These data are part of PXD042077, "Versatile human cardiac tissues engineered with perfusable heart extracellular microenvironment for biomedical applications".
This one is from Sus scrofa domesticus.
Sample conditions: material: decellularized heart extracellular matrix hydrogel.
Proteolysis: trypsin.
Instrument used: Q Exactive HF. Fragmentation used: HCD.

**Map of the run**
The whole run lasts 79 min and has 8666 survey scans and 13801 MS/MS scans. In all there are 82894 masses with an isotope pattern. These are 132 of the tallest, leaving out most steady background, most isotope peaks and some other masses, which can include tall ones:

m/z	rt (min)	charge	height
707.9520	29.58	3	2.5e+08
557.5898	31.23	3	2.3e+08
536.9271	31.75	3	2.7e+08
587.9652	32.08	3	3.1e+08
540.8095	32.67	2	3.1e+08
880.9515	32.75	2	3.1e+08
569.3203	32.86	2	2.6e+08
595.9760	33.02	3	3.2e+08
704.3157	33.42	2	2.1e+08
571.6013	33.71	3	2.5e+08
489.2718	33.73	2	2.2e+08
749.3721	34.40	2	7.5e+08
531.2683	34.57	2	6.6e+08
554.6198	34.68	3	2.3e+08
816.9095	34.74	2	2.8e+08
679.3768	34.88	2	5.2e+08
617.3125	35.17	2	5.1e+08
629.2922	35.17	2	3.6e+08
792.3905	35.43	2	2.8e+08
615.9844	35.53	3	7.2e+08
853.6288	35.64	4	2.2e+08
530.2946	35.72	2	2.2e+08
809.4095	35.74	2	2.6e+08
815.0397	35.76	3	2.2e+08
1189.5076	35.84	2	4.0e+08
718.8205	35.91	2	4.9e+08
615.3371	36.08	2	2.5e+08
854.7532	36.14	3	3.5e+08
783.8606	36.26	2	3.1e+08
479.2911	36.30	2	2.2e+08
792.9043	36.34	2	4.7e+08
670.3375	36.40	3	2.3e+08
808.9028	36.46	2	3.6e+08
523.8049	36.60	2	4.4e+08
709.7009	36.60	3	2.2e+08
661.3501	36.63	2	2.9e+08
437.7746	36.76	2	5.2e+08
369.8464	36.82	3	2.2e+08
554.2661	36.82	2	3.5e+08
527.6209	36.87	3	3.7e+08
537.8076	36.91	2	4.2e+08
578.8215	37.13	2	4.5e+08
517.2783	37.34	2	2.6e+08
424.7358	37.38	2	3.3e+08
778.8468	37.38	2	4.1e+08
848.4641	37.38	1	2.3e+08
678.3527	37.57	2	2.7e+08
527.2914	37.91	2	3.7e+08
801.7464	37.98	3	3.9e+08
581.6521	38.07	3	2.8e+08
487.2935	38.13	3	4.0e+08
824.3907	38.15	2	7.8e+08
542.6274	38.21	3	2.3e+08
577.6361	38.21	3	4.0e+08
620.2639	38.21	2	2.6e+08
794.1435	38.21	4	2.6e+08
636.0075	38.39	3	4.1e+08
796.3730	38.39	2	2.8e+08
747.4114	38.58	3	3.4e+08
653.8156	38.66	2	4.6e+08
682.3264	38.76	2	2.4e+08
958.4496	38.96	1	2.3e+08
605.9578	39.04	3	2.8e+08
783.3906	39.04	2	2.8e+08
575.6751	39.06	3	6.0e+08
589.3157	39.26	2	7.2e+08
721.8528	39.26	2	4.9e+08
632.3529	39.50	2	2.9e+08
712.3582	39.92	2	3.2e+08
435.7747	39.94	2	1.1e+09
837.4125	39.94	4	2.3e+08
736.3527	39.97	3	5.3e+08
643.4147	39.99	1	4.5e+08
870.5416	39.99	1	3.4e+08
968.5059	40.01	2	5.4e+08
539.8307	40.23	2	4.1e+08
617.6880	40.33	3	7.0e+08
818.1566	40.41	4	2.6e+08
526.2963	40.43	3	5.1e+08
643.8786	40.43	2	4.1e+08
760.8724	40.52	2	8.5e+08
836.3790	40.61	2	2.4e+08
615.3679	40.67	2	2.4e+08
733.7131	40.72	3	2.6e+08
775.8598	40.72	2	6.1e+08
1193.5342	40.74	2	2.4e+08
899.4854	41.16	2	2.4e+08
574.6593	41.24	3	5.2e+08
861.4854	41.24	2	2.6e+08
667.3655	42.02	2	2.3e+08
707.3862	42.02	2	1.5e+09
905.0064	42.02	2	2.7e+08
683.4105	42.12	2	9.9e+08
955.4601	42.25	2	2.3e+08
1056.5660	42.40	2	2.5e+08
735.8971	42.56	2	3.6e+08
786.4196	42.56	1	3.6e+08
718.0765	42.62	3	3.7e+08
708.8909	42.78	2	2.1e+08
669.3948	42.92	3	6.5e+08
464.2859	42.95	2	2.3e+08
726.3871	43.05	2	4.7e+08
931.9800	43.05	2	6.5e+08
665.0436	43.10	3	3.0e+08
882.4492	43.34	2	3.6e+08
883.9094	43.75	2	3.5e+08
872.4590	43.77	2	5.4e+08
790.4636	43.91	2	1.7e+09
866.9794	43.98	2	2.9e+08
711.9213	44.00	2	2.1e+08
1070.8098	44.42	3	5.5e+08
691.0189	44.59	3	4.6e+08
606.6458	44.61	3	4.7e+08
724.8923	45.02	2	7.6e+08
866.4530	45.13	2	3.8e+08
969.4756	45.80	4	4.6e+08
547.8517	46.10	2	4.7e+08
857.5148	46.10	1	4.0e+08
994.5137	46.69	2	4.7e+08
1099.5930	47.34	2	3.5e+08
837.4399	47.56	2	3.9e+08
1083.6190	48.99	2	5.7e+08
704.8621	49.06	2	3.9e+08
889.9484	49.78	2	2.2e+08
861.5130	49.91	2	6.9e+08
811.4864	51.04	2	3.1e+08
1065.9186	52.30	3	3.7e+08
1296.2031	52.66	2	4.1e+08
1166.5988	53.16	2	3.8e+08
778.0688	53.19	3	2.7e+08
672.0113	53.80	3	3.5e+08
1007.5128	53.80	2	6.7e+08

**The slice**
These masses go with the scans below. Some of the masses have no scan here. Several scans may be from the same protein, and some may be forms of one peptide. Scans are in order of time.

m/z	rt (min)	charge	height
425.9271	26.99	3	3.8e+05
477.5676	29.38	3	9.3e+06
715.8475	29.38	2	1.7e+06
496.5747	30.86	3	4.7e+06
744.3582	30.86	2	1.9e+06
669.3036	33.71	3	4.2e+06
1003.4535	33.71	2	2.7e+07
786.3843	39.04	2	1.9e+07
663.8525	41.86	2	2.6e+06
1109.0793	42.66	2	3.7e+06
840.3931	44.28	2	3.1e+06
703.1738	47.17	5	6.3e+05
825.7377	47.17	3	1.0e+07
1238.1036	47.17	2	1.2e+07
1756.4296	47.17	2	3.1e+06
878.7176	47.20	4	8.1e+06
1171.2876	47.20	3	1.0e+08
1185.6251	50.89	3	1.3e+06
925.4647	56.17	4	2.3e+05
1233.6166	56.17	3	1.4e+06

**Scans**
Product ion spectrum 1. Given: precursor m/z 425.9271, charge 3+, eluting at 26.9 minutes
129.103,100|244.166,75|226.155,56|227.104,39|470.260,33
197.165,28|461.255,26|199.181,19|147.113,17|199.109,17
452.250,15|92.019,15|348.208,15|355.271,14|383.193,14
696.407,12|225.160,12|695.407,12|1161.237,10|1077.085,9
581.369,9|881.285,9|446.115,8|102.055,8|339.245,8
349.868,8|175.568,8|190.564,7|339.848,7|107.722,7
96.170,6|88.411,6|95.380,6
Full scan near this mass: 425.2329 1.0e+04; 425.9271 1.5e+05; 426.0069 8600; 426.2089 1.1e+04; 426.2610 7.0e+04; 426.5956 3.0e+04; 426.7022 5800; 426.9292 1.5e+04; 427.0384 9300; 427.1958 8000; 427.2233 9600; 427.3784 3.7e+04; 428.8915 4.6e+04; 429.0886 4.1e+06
Annotated peaks: 147.113: y1, 244.166: y2, 470.260: y4, 695.407: y6, 348.208: y6(2+), 461.255: y8(2+), 355.271: b3, 581.369: b5, 129.103: y1-H2O, 226.155: y2-H2O, 452.250: y4-H2O, 225.160: b2-NH3, 102.055: imm(E)
Possible identities:
#1 KLLPEPKPEPK: 0.99
From: Titin (A0A8D0P1X1)

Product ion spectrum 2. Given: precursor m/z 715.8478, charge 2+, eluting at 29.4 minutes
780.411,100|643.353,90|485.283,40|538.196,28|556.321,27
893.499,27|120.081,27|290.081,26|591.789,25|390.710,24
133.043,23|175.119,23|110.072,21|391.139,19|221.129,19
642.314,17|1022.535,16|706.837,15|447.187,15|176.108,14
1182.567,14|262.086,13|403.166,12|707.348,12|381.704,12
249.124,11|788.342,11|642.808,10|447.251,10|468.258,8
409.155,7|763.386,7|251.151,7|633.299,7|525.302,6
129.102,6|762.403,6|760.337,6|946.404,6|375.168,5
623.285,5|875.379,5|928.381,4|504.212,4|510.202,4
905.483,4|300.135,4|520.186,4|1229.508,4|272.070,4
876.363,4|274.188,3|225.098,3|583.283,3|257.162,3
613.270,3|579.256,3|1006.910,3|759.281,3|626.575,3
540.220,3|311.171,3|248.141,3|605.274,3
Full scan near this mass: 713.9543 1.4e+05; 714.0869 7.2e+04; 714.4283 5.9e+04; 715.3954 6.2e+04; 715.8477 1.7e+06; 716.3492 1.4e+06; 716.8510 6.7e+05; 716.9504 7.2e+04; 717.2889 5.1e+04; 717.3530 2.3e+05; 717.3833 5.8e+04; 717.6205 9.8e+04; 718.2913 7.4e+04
Annotated peaks: 175.119: y1, 274.188: y2, 485.283: y4, 556.321: y5, 643.353: y6, 780.411: y7, 390.710: y7(2+), 893.499: y8, 447.251: y8(2+), 1022.535: y9, 1182.567: y10, 591.789: y10(2+), 642.314: y11(2+), 249.124: b2, 409.155: b3, 538.196: b4, 788.342: b6, 875.379: b7, 946.404: b8, 579.256: b10(2+), 257.162: y2-NH3, 468.258: y4-NH3, 762.403: y7-H2O, 763.386: y7-NH3, 381.704: y7-H2O(2+), 520.186: b4-H2O, 221.129: a2, 510.202: a4, 706.837: precursor-H2O(2+), 225.098: internal HS, 251.151: internal IH, 262.086: internal TC(+57.02), 272.070: internal C(+57.02)E-H2O, 290.081: internal C(+57.02)E, 311.171: internal PNV, 403.166: internal C(+57.02)EI, 504.212: internal TC(+57.02)EI, 540.220: internal C(+57.02)EIH, 110.072: imm(H), 120.081: imm(F), 133.043: imm(C(cam))
Possible identities:
#1 FTC(+57.02)EIHSAPNVR: 0.99
From: Titin (A0A8D0P1X1)

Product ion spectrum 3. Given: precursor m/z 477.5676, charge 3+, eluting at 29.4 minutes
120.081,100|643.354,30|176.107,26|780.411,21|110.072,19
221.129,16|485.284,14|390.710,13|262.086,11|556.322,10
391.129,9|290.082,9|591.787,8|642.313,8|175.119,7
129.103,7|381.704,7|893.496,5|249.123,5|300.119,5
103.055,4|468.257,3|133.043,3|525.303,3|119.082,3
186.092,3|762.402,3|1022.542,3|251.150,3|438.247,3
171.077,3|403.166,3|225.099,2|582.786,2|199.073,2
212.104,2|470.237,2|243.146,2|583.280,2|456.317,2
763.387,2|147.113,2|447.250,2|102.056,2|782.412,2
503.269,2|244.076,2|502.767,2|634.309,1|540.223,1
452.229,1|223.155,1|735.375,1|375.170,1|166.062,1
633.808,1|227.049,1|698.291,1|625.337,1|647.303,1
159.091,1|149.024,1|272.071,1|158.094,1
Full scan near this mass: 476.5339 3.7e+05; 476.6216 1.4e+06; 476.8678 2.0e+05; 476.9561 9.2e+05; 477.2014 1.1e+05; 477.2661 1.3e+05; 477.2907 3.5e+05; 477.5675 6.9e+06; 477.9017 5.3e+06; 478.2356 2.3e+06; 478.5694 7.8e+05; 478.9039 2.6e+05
Same neutral mass as scan 2, at another charge and at about the same time. Recurring here: scan 2's y6, y7, y7(2+), y8, y8(2+), y9, y10(2+) and y11(2+).
Annotated peaks: 175.119: y1, 485.284: y4, 243.146: y4(2+), 556.322: y5, 643.354: y6, 780.411: y7, 390.710: y7(2+), 893.496: y8, 447.250: y8(2+), 1022.542: y9, 591.787: y10(2+), 642.313: y11(2+), 249.123: b2, 158.094: y1-NH3, 468.257: y4-NH3, 625.337: y6-H2O, 762.402: y7-H2O, 763.387: y7-NH3, 381.704: y7-H2O(2+), 438.247: y8-H2O(2+), 502.767: y9-H2O(2+), 582.786: y10-H2O(2+), 583.280: y10-NH3(2+), 221.129: a2, 212.104: internal PN, 223.155: internal IH-CO, 225.099: internal HS, 244.076: internal TC(+57.02)-H2O, 251.150: internal IH, 262.086: internal TC(+57.02), 272.071: internal C(+57.02)E-H2O, 290.082: internal C(+57.02)E, 391.129: internal TC(+57.02)E, 403.166: internal C(+57.02)EI, 540.223: internal C(+57.02)EIH, 102.056: imm(E), 110.072: imm(H), 120.081: imm(F), 133.043: imm(C(cam)), 503.269: y9-H2O(2+) M+1
Possible identities:
#1 FTC(+57.02)EIHSAPNVR: 0.99
From: Titin (A0A8D0P1X1)

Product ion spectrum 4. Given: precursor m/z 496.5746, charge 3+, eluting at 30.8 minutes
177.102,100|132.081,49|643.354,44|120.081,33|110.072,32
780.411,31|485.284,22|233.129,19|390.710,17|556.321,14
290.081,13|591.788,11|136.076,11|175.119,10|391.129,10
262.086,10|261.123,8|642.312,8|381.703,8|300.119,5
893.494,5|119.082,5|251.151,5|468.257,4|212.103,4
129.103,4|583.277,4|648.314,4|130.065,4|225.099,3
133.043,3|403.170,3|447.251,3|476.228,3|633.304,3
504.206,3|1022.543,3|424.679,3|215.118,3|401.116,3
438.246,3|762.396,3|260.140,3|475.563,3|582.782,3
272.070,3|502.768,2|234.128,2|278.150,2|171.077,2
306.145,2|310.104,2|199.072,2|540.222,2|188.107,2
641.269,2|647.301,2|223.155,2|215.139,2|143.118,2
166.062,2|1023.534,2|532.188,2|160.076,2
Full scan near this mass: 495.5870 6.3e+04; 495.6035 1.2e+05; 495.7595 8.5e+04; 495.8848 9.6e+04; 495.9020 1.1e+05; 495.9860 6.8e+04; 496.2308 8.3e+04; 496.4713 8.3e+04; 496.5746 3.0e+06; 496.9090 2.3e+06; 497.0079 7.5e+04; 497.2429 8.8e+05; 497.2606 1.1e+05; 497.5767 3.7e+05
Against scan 2, this peptide measures about 57.02 Da heavier. The peaks in common include that scan's y6, y7, y7(2+), y8, y8(2+), y9, y10(2+) and y11(2+). Moved by the same mass: scan 2's b2 to 306.145.
Annotated peaks: 175.119: y1, 485.284: y4, 556.321: y5, 643.354: y6, 780.411: y7, 390.710: y7(2+), 893.494: y8, 447.251: y8(2+), 1022.543: y9, 591.788: y10(2+), 642.312: y11(2+), 306.145: b2, 468.257: y4-NH3, 762.396: y7-H2O, 381.703: y7-H2O(2+), 438.246: y8-H2O(2+), 502.768: y9-H2O(2+), 582.782: y10-H2O(2+), 583.277: y10-NH3(2+), 633.304: y11-H2O(2+), 177.102: a1, 278.150: a2, 212.103: internal PN, 223.155: internal IH-CO, 225.099: internal HS, 251.151: internal IH, 262.086: internal TC(+57.02), 272.070: internal C(+57.02)E-H2O, 290.081: internal C(+57.02)E, 391.129: internal TC(+57.02)E, 540.222: internal C(+57.02)EIH, 110.072: imm(H), 120.081: imm(F), 133.043: imm(C(cam))
Possible identities:
#1 (+57.02)-FTC(+57.02)EIHSAPNVR: 0.85
From: Titin (A0A8D0P1X1)

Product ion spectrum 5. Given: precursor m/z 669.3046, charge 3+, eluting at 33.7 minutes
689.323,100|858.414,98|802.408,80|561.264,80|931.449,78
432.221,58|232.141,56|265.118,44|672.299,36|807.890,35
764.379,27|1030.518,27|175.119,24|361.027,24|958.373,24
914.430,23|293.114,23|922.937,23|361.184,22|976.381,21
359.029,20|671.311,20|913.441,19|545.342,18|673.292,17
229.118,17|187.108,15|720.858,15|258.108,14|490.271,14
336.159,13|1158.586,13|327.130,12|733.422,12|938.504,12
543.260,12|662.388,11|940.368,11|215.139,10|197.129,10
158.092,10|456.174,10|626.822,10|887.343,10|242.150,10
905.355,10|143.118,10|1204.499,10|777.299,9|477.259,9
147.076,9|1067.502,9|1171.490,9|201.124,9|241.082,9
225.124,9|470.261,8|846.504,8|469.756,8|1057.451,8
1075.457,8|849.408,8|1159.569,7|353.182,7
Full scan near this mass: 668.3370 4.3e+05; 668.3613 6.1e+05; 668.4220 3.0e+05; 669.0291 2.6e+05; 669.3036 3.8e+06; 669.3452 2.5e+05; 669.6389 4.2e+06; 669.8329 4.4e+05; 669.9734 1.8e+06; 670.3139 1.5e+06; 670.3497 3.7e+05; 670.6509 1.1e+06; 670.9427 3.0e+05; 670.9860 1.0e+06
Annotated peaks: 175.119: y1, 232.141: y2, 361.184: y3, 432.221: y4, 561.264: y5, 689.323: y6, 802.408: y7, 931.449: y8, 1030.518: y9, 1158.586: y11, 905.355: b10, 976.381: b11, 1075.457: b12, 1204.499: b13, 158.092: y1-NH3, 671.311: y6-H2O, 672.299: y6-NH3, 336.159: y6-H2O(2+), 913.441: y8-H2O, 914.430: y8-NH3, 887.343: b10-H2O, 958.373: b11-H2O, 1057.451: b12-H2O, 147.076: a2, 201.124: internal VE-CO, 229.118: internal VE, 242.150: internal IQ, 258.108: internal QE, 470.261: internal VEIQ
Possible identities:
#1 SSEGGTEEAGAVEIQEAEGR: 0.99
From: Titin (A0A8D0P1X1)

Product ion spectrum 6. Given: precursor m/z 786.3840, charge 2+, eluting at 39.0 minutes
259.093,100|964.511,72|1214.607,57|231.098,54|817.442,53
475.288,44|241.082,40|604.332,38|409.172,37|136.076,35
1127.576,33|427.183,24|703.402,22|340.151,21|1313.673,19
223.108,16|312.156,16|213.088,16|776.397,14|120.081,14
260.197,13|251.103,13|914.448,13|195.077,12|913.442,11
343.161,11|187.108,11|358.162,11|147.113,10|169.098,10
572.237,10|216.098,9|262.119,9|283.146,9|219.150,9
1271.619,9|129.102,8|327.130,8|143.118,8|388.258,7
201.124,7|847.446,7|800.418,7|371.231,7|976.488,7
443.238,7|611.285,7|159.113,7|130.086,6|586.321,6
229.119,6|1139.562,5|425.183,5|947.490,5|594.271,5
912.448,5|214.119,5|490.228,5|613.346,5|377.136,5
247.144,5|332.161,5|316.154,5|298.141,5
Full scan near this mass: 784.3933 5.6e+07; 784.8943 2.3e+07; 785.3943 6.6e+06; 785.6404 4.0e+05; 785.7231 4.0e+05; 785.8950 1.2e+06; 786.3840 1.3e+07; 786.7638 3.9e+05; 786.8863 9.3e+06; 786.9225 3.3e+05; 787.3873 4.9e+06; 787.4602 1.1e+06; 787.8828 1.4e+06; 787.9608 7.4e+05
Annotated peaks: 147.113: y1, 260.197: y2, 388.258: y3, 475.288: y4, 604.332: y5, 703.402: y6, 817.442: y7, 964.511: y8, 1127.576: y9, 1214.607: y10, 1313.673: y11, 259.093: b2, 358.162: b3, 129.102: y1-H2O, 130.086: y1-NH3, 371.231: y3-NH3, 586.321: y5-H2O, 800.418: y7-NH3, 947.490: y8-NH3, 241.082: b2-H2O, 340.151: b3-H2O, 427.183: b4-H2O, 231.098: a2, 159.113: internal VS-CO, 169.098: internal VS-H2O, 187.108: internal VS, 201.124: internal EV-CO, 214.119: internal NV, 216.098: internal SQ, 223.108: internal SY-CO, 229.119: internal EV, 251.103: internal SY, 262.119: internal FN, 343.161: internal NVE, 425.183: internal YFN, 490.228: internal FNVE, 120.081: imm(F), 136.076: imm(Y)
Possible identities:
#1 EEVSYFNVESQLK: 0.99
From: Titin (A0A8D0P1X1)

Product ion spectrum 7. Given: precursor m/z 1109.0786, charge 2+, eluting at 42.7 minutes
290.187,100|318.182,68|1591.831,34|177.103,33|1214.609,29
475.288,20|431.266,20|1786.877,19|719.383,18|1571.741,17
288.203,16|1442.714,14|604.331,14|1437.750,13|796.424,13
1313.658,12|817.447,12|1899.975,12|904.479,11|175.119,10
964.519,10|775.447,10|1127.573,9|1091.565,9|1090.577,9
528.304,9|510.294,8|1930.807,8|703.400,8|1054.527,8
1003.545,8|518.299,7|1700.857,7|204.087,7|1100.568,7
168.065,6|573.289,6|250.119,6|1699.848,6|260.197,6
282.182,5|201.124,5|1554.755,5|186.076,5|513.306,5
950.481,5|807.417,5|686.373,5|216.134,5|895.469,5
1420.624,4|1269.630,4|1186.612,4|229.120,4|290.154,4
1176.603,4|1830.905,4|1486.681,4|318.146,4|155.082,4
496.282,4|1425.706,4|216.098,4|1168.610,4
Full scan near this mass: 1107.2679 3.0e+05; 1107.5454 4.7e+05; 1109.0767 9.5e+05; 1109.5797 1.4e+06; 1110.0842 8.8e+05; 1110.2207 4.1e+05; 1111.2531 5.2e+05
Relative to scan 6, the neutral mass is about 645.39 Da heavier. The peaks in common include that scan's y4, y5, y6, y7, y8, y9, y10 and y11. Moved by the same mass: scan 6's b2 to 904.479 (b7 here), b3 to 1003.545 (b8 here).
Annotated peaks: 260.197: y2, 475.288: y4, 604.331: y5, 703.400: y6, 817.447: y7, 964.519: y8, 1127.573: y9, 1214.609: y10, 1313.658: y11, 1442.714: y12, 1571.741: y13, 1699.848: y14, 1786.877: y15, 1899.975: y16, 950.481: y16(2+), 318.182: b2, 431.266: b3, 518.299: b4, 775.447: b6, 904.479: b7, 1003.545: b8, 1090.577: b9, 807.417: b13(2+), 686.373: y6-NH3, 1425.706: y12-NH3, 1554.755: y13-NH3, 177.103: a1, 290.187: a2, 1100.568: precursor-NH3(2+), 201.124: internal IS, 216.098: internal SQ, 216.134: internal SK, 229.120: internal EV, 1700.857: y14 M+1
Possible identities:
#1 (+57.02)-FLISKEEVSYFNVESQLK: 0.70
From: Titin (A0A8D0P1X1), if the peptide is right

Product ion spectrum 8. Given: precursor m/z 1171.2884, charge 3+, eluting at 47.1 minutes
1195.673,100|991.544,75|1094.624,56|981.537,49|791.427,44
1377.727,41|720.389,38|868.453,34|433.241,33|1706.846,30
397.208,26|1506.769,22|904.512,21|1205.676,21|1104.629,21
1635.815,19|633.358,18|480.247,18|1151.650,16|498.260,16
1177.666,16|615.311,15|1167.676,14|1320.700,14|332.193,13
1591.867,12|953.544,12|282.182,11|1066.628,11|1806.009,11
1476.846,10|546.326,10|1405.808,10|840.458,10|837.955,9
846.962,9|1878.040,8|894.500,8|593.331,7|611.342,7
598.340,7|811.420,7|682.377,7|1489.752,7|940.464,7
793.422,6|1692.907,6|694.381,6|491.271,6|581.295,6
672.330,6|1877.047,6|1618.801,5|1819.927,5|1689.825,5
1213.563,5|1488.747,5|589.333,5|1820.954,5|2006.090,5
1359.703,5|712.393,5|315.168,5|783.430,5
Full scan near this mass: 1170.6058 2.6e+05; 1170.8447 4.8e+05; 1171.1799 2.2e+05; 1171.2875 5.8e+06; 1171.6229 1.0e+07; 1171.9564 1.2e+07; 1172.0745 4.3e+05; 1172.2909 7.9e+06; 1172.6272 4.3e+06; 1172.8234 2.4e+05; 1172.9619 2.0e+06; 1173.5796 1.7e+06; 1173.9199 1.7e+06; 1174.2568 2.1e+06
Annotated peaks: 332.193: y3, 433.241: y4, 546.326: y5, 633.358: y6, 720.389: y7, 791.427: y8, 904.512: y9, 991.544: y10, 1104.629: y11, 1205.676: y12, 1320.700: y13, 1377.727: y14, 1506.769: y15, 1635.815: y16, 1706.846: y17, 1819.927: y18, 615.311: b5, 672.330: b6, 868.453: b8, 981.537: b9, 491.271: b9(2+), 1094.624: b10, 1195.673: b11, 598.340: b11(2+), 1405.808: b13, 1476.846: b14, 1591.867: b15, 1692.907: b16, 846.962: b16(2+), 1806.009: b17, 1877.047: b18, 2006.090: b19, 315.168: y3-NH3, 1359.703: y14-H2O, 1488.747: y15-H2O, 1489.752: y15-NH3, 1689.825: y17-NH3, 1177.666: b11-H2O, 589.333: b11-H2O(2+), 837.955: b16-H2O(2+), 894.500: b17-H2O(2+), 840.458: a8, 953.544: a9, 1066.628: a10, 1167.676: a11, 282.182: internal PLA, 397.208: internal PLAD, 498.260: internal PLADT, 611.342: internal PLADTI, 1878.040: b18 M+1
Possible identities:
#1 SLREEGPVILTPLADTIAEEGDTISLASSITNAK: 0.99
From: Titin (A0A8D0P1X1)

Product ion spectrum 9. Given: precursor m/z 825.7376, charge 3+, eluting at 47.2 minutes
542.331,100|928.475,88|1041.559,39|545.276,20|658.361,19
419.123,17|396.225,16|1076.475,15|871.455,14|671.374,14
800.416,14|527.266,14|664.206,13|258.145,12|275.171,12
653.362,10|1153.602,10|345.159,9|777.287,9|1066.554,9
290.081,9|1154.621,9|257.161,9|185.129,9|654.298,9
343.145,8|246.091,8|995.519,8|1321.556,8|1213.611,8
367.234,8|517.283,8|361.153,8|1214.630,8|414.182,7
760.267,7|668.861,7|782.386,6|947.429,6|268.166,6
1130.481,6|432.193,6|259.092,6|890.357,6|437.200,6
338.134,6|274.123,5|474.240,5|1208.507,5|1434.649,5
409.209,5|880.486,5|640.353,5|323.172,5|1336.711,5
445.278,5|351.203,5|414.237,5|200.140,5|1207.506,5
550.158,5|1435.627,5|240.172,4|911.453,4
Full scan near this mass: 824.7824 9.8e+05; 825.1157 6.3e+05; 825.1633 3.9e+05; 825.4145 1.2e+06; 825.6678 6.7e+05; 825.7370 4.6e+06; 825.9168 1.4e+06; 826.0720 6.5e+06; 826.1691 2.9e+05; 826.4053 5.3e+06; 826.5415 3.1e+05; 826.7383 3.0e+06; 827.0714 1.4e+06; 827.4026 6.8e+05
Annotated peaks: 275.171: y2, 445.278: y4, 542.331: y5, 671.374: y6, 800.416: y7, 871.455: y8, 928.475: y9, 1041.559: y10, 185.129: b2, 345.159: b3, 432.193: b4, 545.276: b5, 658.361: b6, 947.429: b8, 1076.475: b9, 1207.506: b10, 1321.556: b11, 1434.649: b12, 257.161: y2-H2O, 258.145: y2-NH3, 653.362: y6-H2O, 911.453: y9-NH3, 414.182: b4-H2O, 527.266: b5-H2O, 640.353: b6-H2O, 517.283: a5, 246.091: internal MN, 259.092: internal EE, 268.166: internal PGI, 274.123: internal LC(+57.02), 290.081: internal C(+57.02)E, 343.145: internal LC(+57.02)S-H2O, 361.153: internal LC(+57.02)S, 396.225: internal PGIQ, 419.123: internal C(+57.02)EE, 474.240: internal LC(+57.02)SL, 1208.507: b10 M+1
Possible identities:
#1 ALC(+57.02)SLIC(+57.02)EEMNILGAEEPGIQK: 0.99
From: Titin (A0A8D0P1X1)

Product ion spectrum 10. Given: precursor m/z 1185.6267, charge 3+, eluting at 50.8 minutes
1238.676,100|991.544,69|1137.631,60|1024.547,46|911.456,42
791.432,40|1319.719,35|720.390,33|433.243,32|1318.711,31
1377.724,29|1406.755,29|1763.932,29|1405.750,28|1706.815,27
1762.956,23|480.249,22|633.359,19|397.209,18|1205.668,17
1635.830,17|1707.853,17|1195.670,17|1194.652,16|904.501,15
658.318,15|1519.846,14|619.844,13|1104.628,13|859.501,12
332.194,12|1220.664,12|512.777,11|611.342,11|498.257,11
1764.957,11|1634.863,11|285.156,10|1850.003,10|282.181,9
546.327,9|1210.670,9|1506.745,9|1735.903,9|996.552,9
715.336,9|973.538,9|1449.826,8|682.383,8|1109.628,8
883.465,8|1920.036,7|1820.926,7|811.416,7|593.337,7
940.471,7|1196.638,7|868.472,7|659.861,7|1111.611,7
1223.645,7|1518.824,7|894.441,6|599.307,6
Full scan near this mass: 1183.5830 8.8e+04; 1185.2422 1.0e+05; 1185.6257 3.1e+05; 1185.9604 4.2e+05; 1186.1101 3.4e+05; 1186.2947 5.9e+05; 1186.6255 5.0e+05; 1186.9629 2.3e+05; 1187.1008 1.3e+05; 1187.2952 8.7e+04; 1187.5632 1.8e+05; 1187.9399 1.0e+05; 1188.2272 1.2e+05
Relative to scan 8, the neutral mass is about 43.01 Da heavier. Shared peaks include scan 8's y9, y10, y11, y12, y14, y15, y16 and y17. Moved by the same mass, divided by the ion's charge: that scan's b5 to 658.318, b6 to 715.336, b8 to 911.456, b9 to 1024.547, b9(2+) to 512.777.
Annotated peaks: 332.194: y3, 433.243: y4, 546.327: y5, 633.359: y6, 720.390: y7, 791.432: y8, 904.501: y9, 991.544: y10, 1104.628: y11, 1205.668: y12, 1377.724: y14, 1506.745: y15, 1635.830: y16, 1706.815: y17, 658.318: b5, 715.336: b6, 911.456: b8, 1024.547: b9, 512.777: b9(2+), 1137.631: b10, 1238.676: b11, 619.844: b11(2+), 1519.846: b14, 1634.863: b15, 1735.903: b16, 868.472: b16(2+), 1920.036: b18, 973.538: y10-H2O, 894.441: b8-NH3, 1220.664: b11-H2O, 1318.711: b12-NH3, 659.861: b12-NH3(2+), 883.465: a8, 996.552: a9, 1109.628: a10, 282.181: internal PLA, 397.209: internal PLAD, 498.257: internal PLADT, 611.342: internal PLADTI, 1319.719: b12-NH3 M+1
Possible identities:
#1 (+43.01)-SLREEGPVILTPLADTIAEEGDTISLASSITNAK: 0.80
From: Titin (A0A8D0P1X1), if the peptide is right

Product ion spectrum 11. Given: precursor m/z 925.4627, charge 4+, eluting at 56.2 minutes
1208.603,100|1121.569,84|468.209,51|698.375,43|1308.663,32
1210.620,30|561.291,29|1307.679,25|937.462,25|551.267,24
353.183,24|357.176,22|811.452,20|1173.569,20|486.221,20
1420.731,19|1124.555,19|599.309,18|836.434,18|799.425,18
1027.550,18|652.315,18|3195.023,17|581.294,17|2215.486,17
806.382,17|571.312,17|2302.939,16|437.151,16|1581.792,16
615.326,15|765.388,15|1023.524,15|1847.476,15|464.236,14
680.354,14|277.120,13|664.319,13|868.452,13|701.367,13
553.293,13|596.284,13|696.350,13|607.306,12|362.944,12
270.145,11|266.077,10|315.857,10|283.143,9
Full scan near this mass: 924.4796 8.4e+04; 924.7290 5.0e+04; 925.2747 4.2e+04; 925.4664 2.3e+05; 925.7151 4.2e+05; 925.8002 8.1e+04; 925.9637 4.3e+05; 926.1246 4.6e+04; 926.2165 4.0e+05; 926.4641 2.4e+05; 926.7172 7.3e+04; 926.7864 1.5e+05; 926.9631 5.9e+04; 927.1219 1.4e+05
Annotated peaks: 464.236: y3, 551.267: y4, 652.315: y5, 765.388: y6, 836.434: y7, 1121.569: y10, 561.291: y10(2+), 1208.603: y11, 1307.679: y12, 1420.731: y13, 486.221: b4, 599.309: b5, 698.375: b6, 811.452: b7, 596.284: y11-NH3(2+), 353.183: b3-H2O, 468.209: b4-H2O, 581.294: b5-H2O, 680.354: b6-H2O, 1023.524: b9-H2O, 571.312: a5, 277.120: internal FE, 357.176: internal IQD, 437.151: internal FEC(+57.02)
Possible identities:
#1 EIQDIVLTEAESVGSSAIFEC(+57.02)LVSPSTAITSWMK: 0.90
From: Titin (A0A8D0P1X1)

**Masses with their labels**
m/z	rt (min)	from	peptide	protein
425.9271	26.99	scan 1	KLLPEPKPEPK	Titin (A0A8D0P1X1)
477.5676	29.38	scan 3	FTC(+57.02)EIHSAPNVR	Titin (A0A8D0P1X1)
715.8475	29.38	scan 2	FTC(+57.02)EIHSAPNVR	Titin (A0A8D0P1X1)
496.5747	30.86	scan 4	(+57.02)-FTC(+57.02)EIHSAPNVR	Titin (A0A8D0P1X1)
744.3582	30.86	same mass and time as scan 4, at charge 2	(+57.02)-FTC(+57.02)EIHSAPNVR	Titin (A0A8D0P1X1)
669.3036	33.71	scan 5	SSEGGTEEAGAVEIQEAEGR	Titin (A0A8D0P1X1)
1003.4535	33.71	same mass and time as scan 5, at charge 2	SSEGGTEEAGAVEIQEAEGR	Titin (A0A8D0P1X1)
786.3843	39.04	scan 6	EEVSYFNVESQLK	Titin (A0A8D0P1X1)
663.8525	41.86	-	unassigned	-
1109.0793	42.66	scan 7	(+57.02)-FLISKEEVSYFNVESQLK (uncertain)	Titin (A0A8D0P1X1), if the peptide is right
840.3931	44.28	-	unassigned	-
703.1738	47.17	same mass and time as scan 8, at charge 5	SLREEGPVILTPLADTIAEEGDTISLASSITNAK	Titin (A0A8D0P1X1)
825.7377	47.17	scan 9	ALC(+57.02)SLIC(+57.02)EEMNILGAEEPGIQK	Titin (A0A8D0P1X1)
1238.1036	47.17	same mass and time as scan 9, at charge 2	ALC(+57.02)SLIC(+57.02)EEMNILGAEEPGIQK	Titin (A0A8D0P1X1)
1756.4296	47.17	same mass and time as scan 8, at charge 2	SLREEGPVILTPLADTIAEEGDTISLASSITNAK	Titin (A0A8D0P1X1)
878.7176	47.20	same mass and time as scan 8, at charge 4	SLREEGPVILTPLADTIAEEGDTISLASSITNAK	Titin (A0A8D0P1X1)
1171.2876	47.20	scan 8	SLREEGPVILTPLADTIAEEGDTISLASSITNAK	Titin (A0A8D0P1X1)
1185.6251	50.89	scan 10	(+43.01)-SLREEGPVILTPLADTIAEEGDTISLASSITNAK (uncertain)	Titin (A0A8D0P1X1), if the peptide is right
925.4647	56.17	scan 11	EIQDIVLTEAESVGSSAIFEC(+57.02)LVSPSTAITSWMK	Titin (A0A8D0P1X1)
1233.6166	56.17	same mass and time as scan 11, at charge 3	EIQDIVLTEAESVGSSAIFEC(+57.02)LVSPSTAITSWMK	Titin (A0A8D0P1X1)

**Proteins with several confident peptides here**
- Scans 1, 2, 3, 4, 5, 6, 8, 9 and 11: 7 peptides of Titin (A0A8D0P1X1). These scans cover residues 4225-4246, 4280-4292, 4321-4374, 4460-4471, 4541-4551 and 4728-4761 of its 27034 residues. Scans 7 and 10 may belong here too.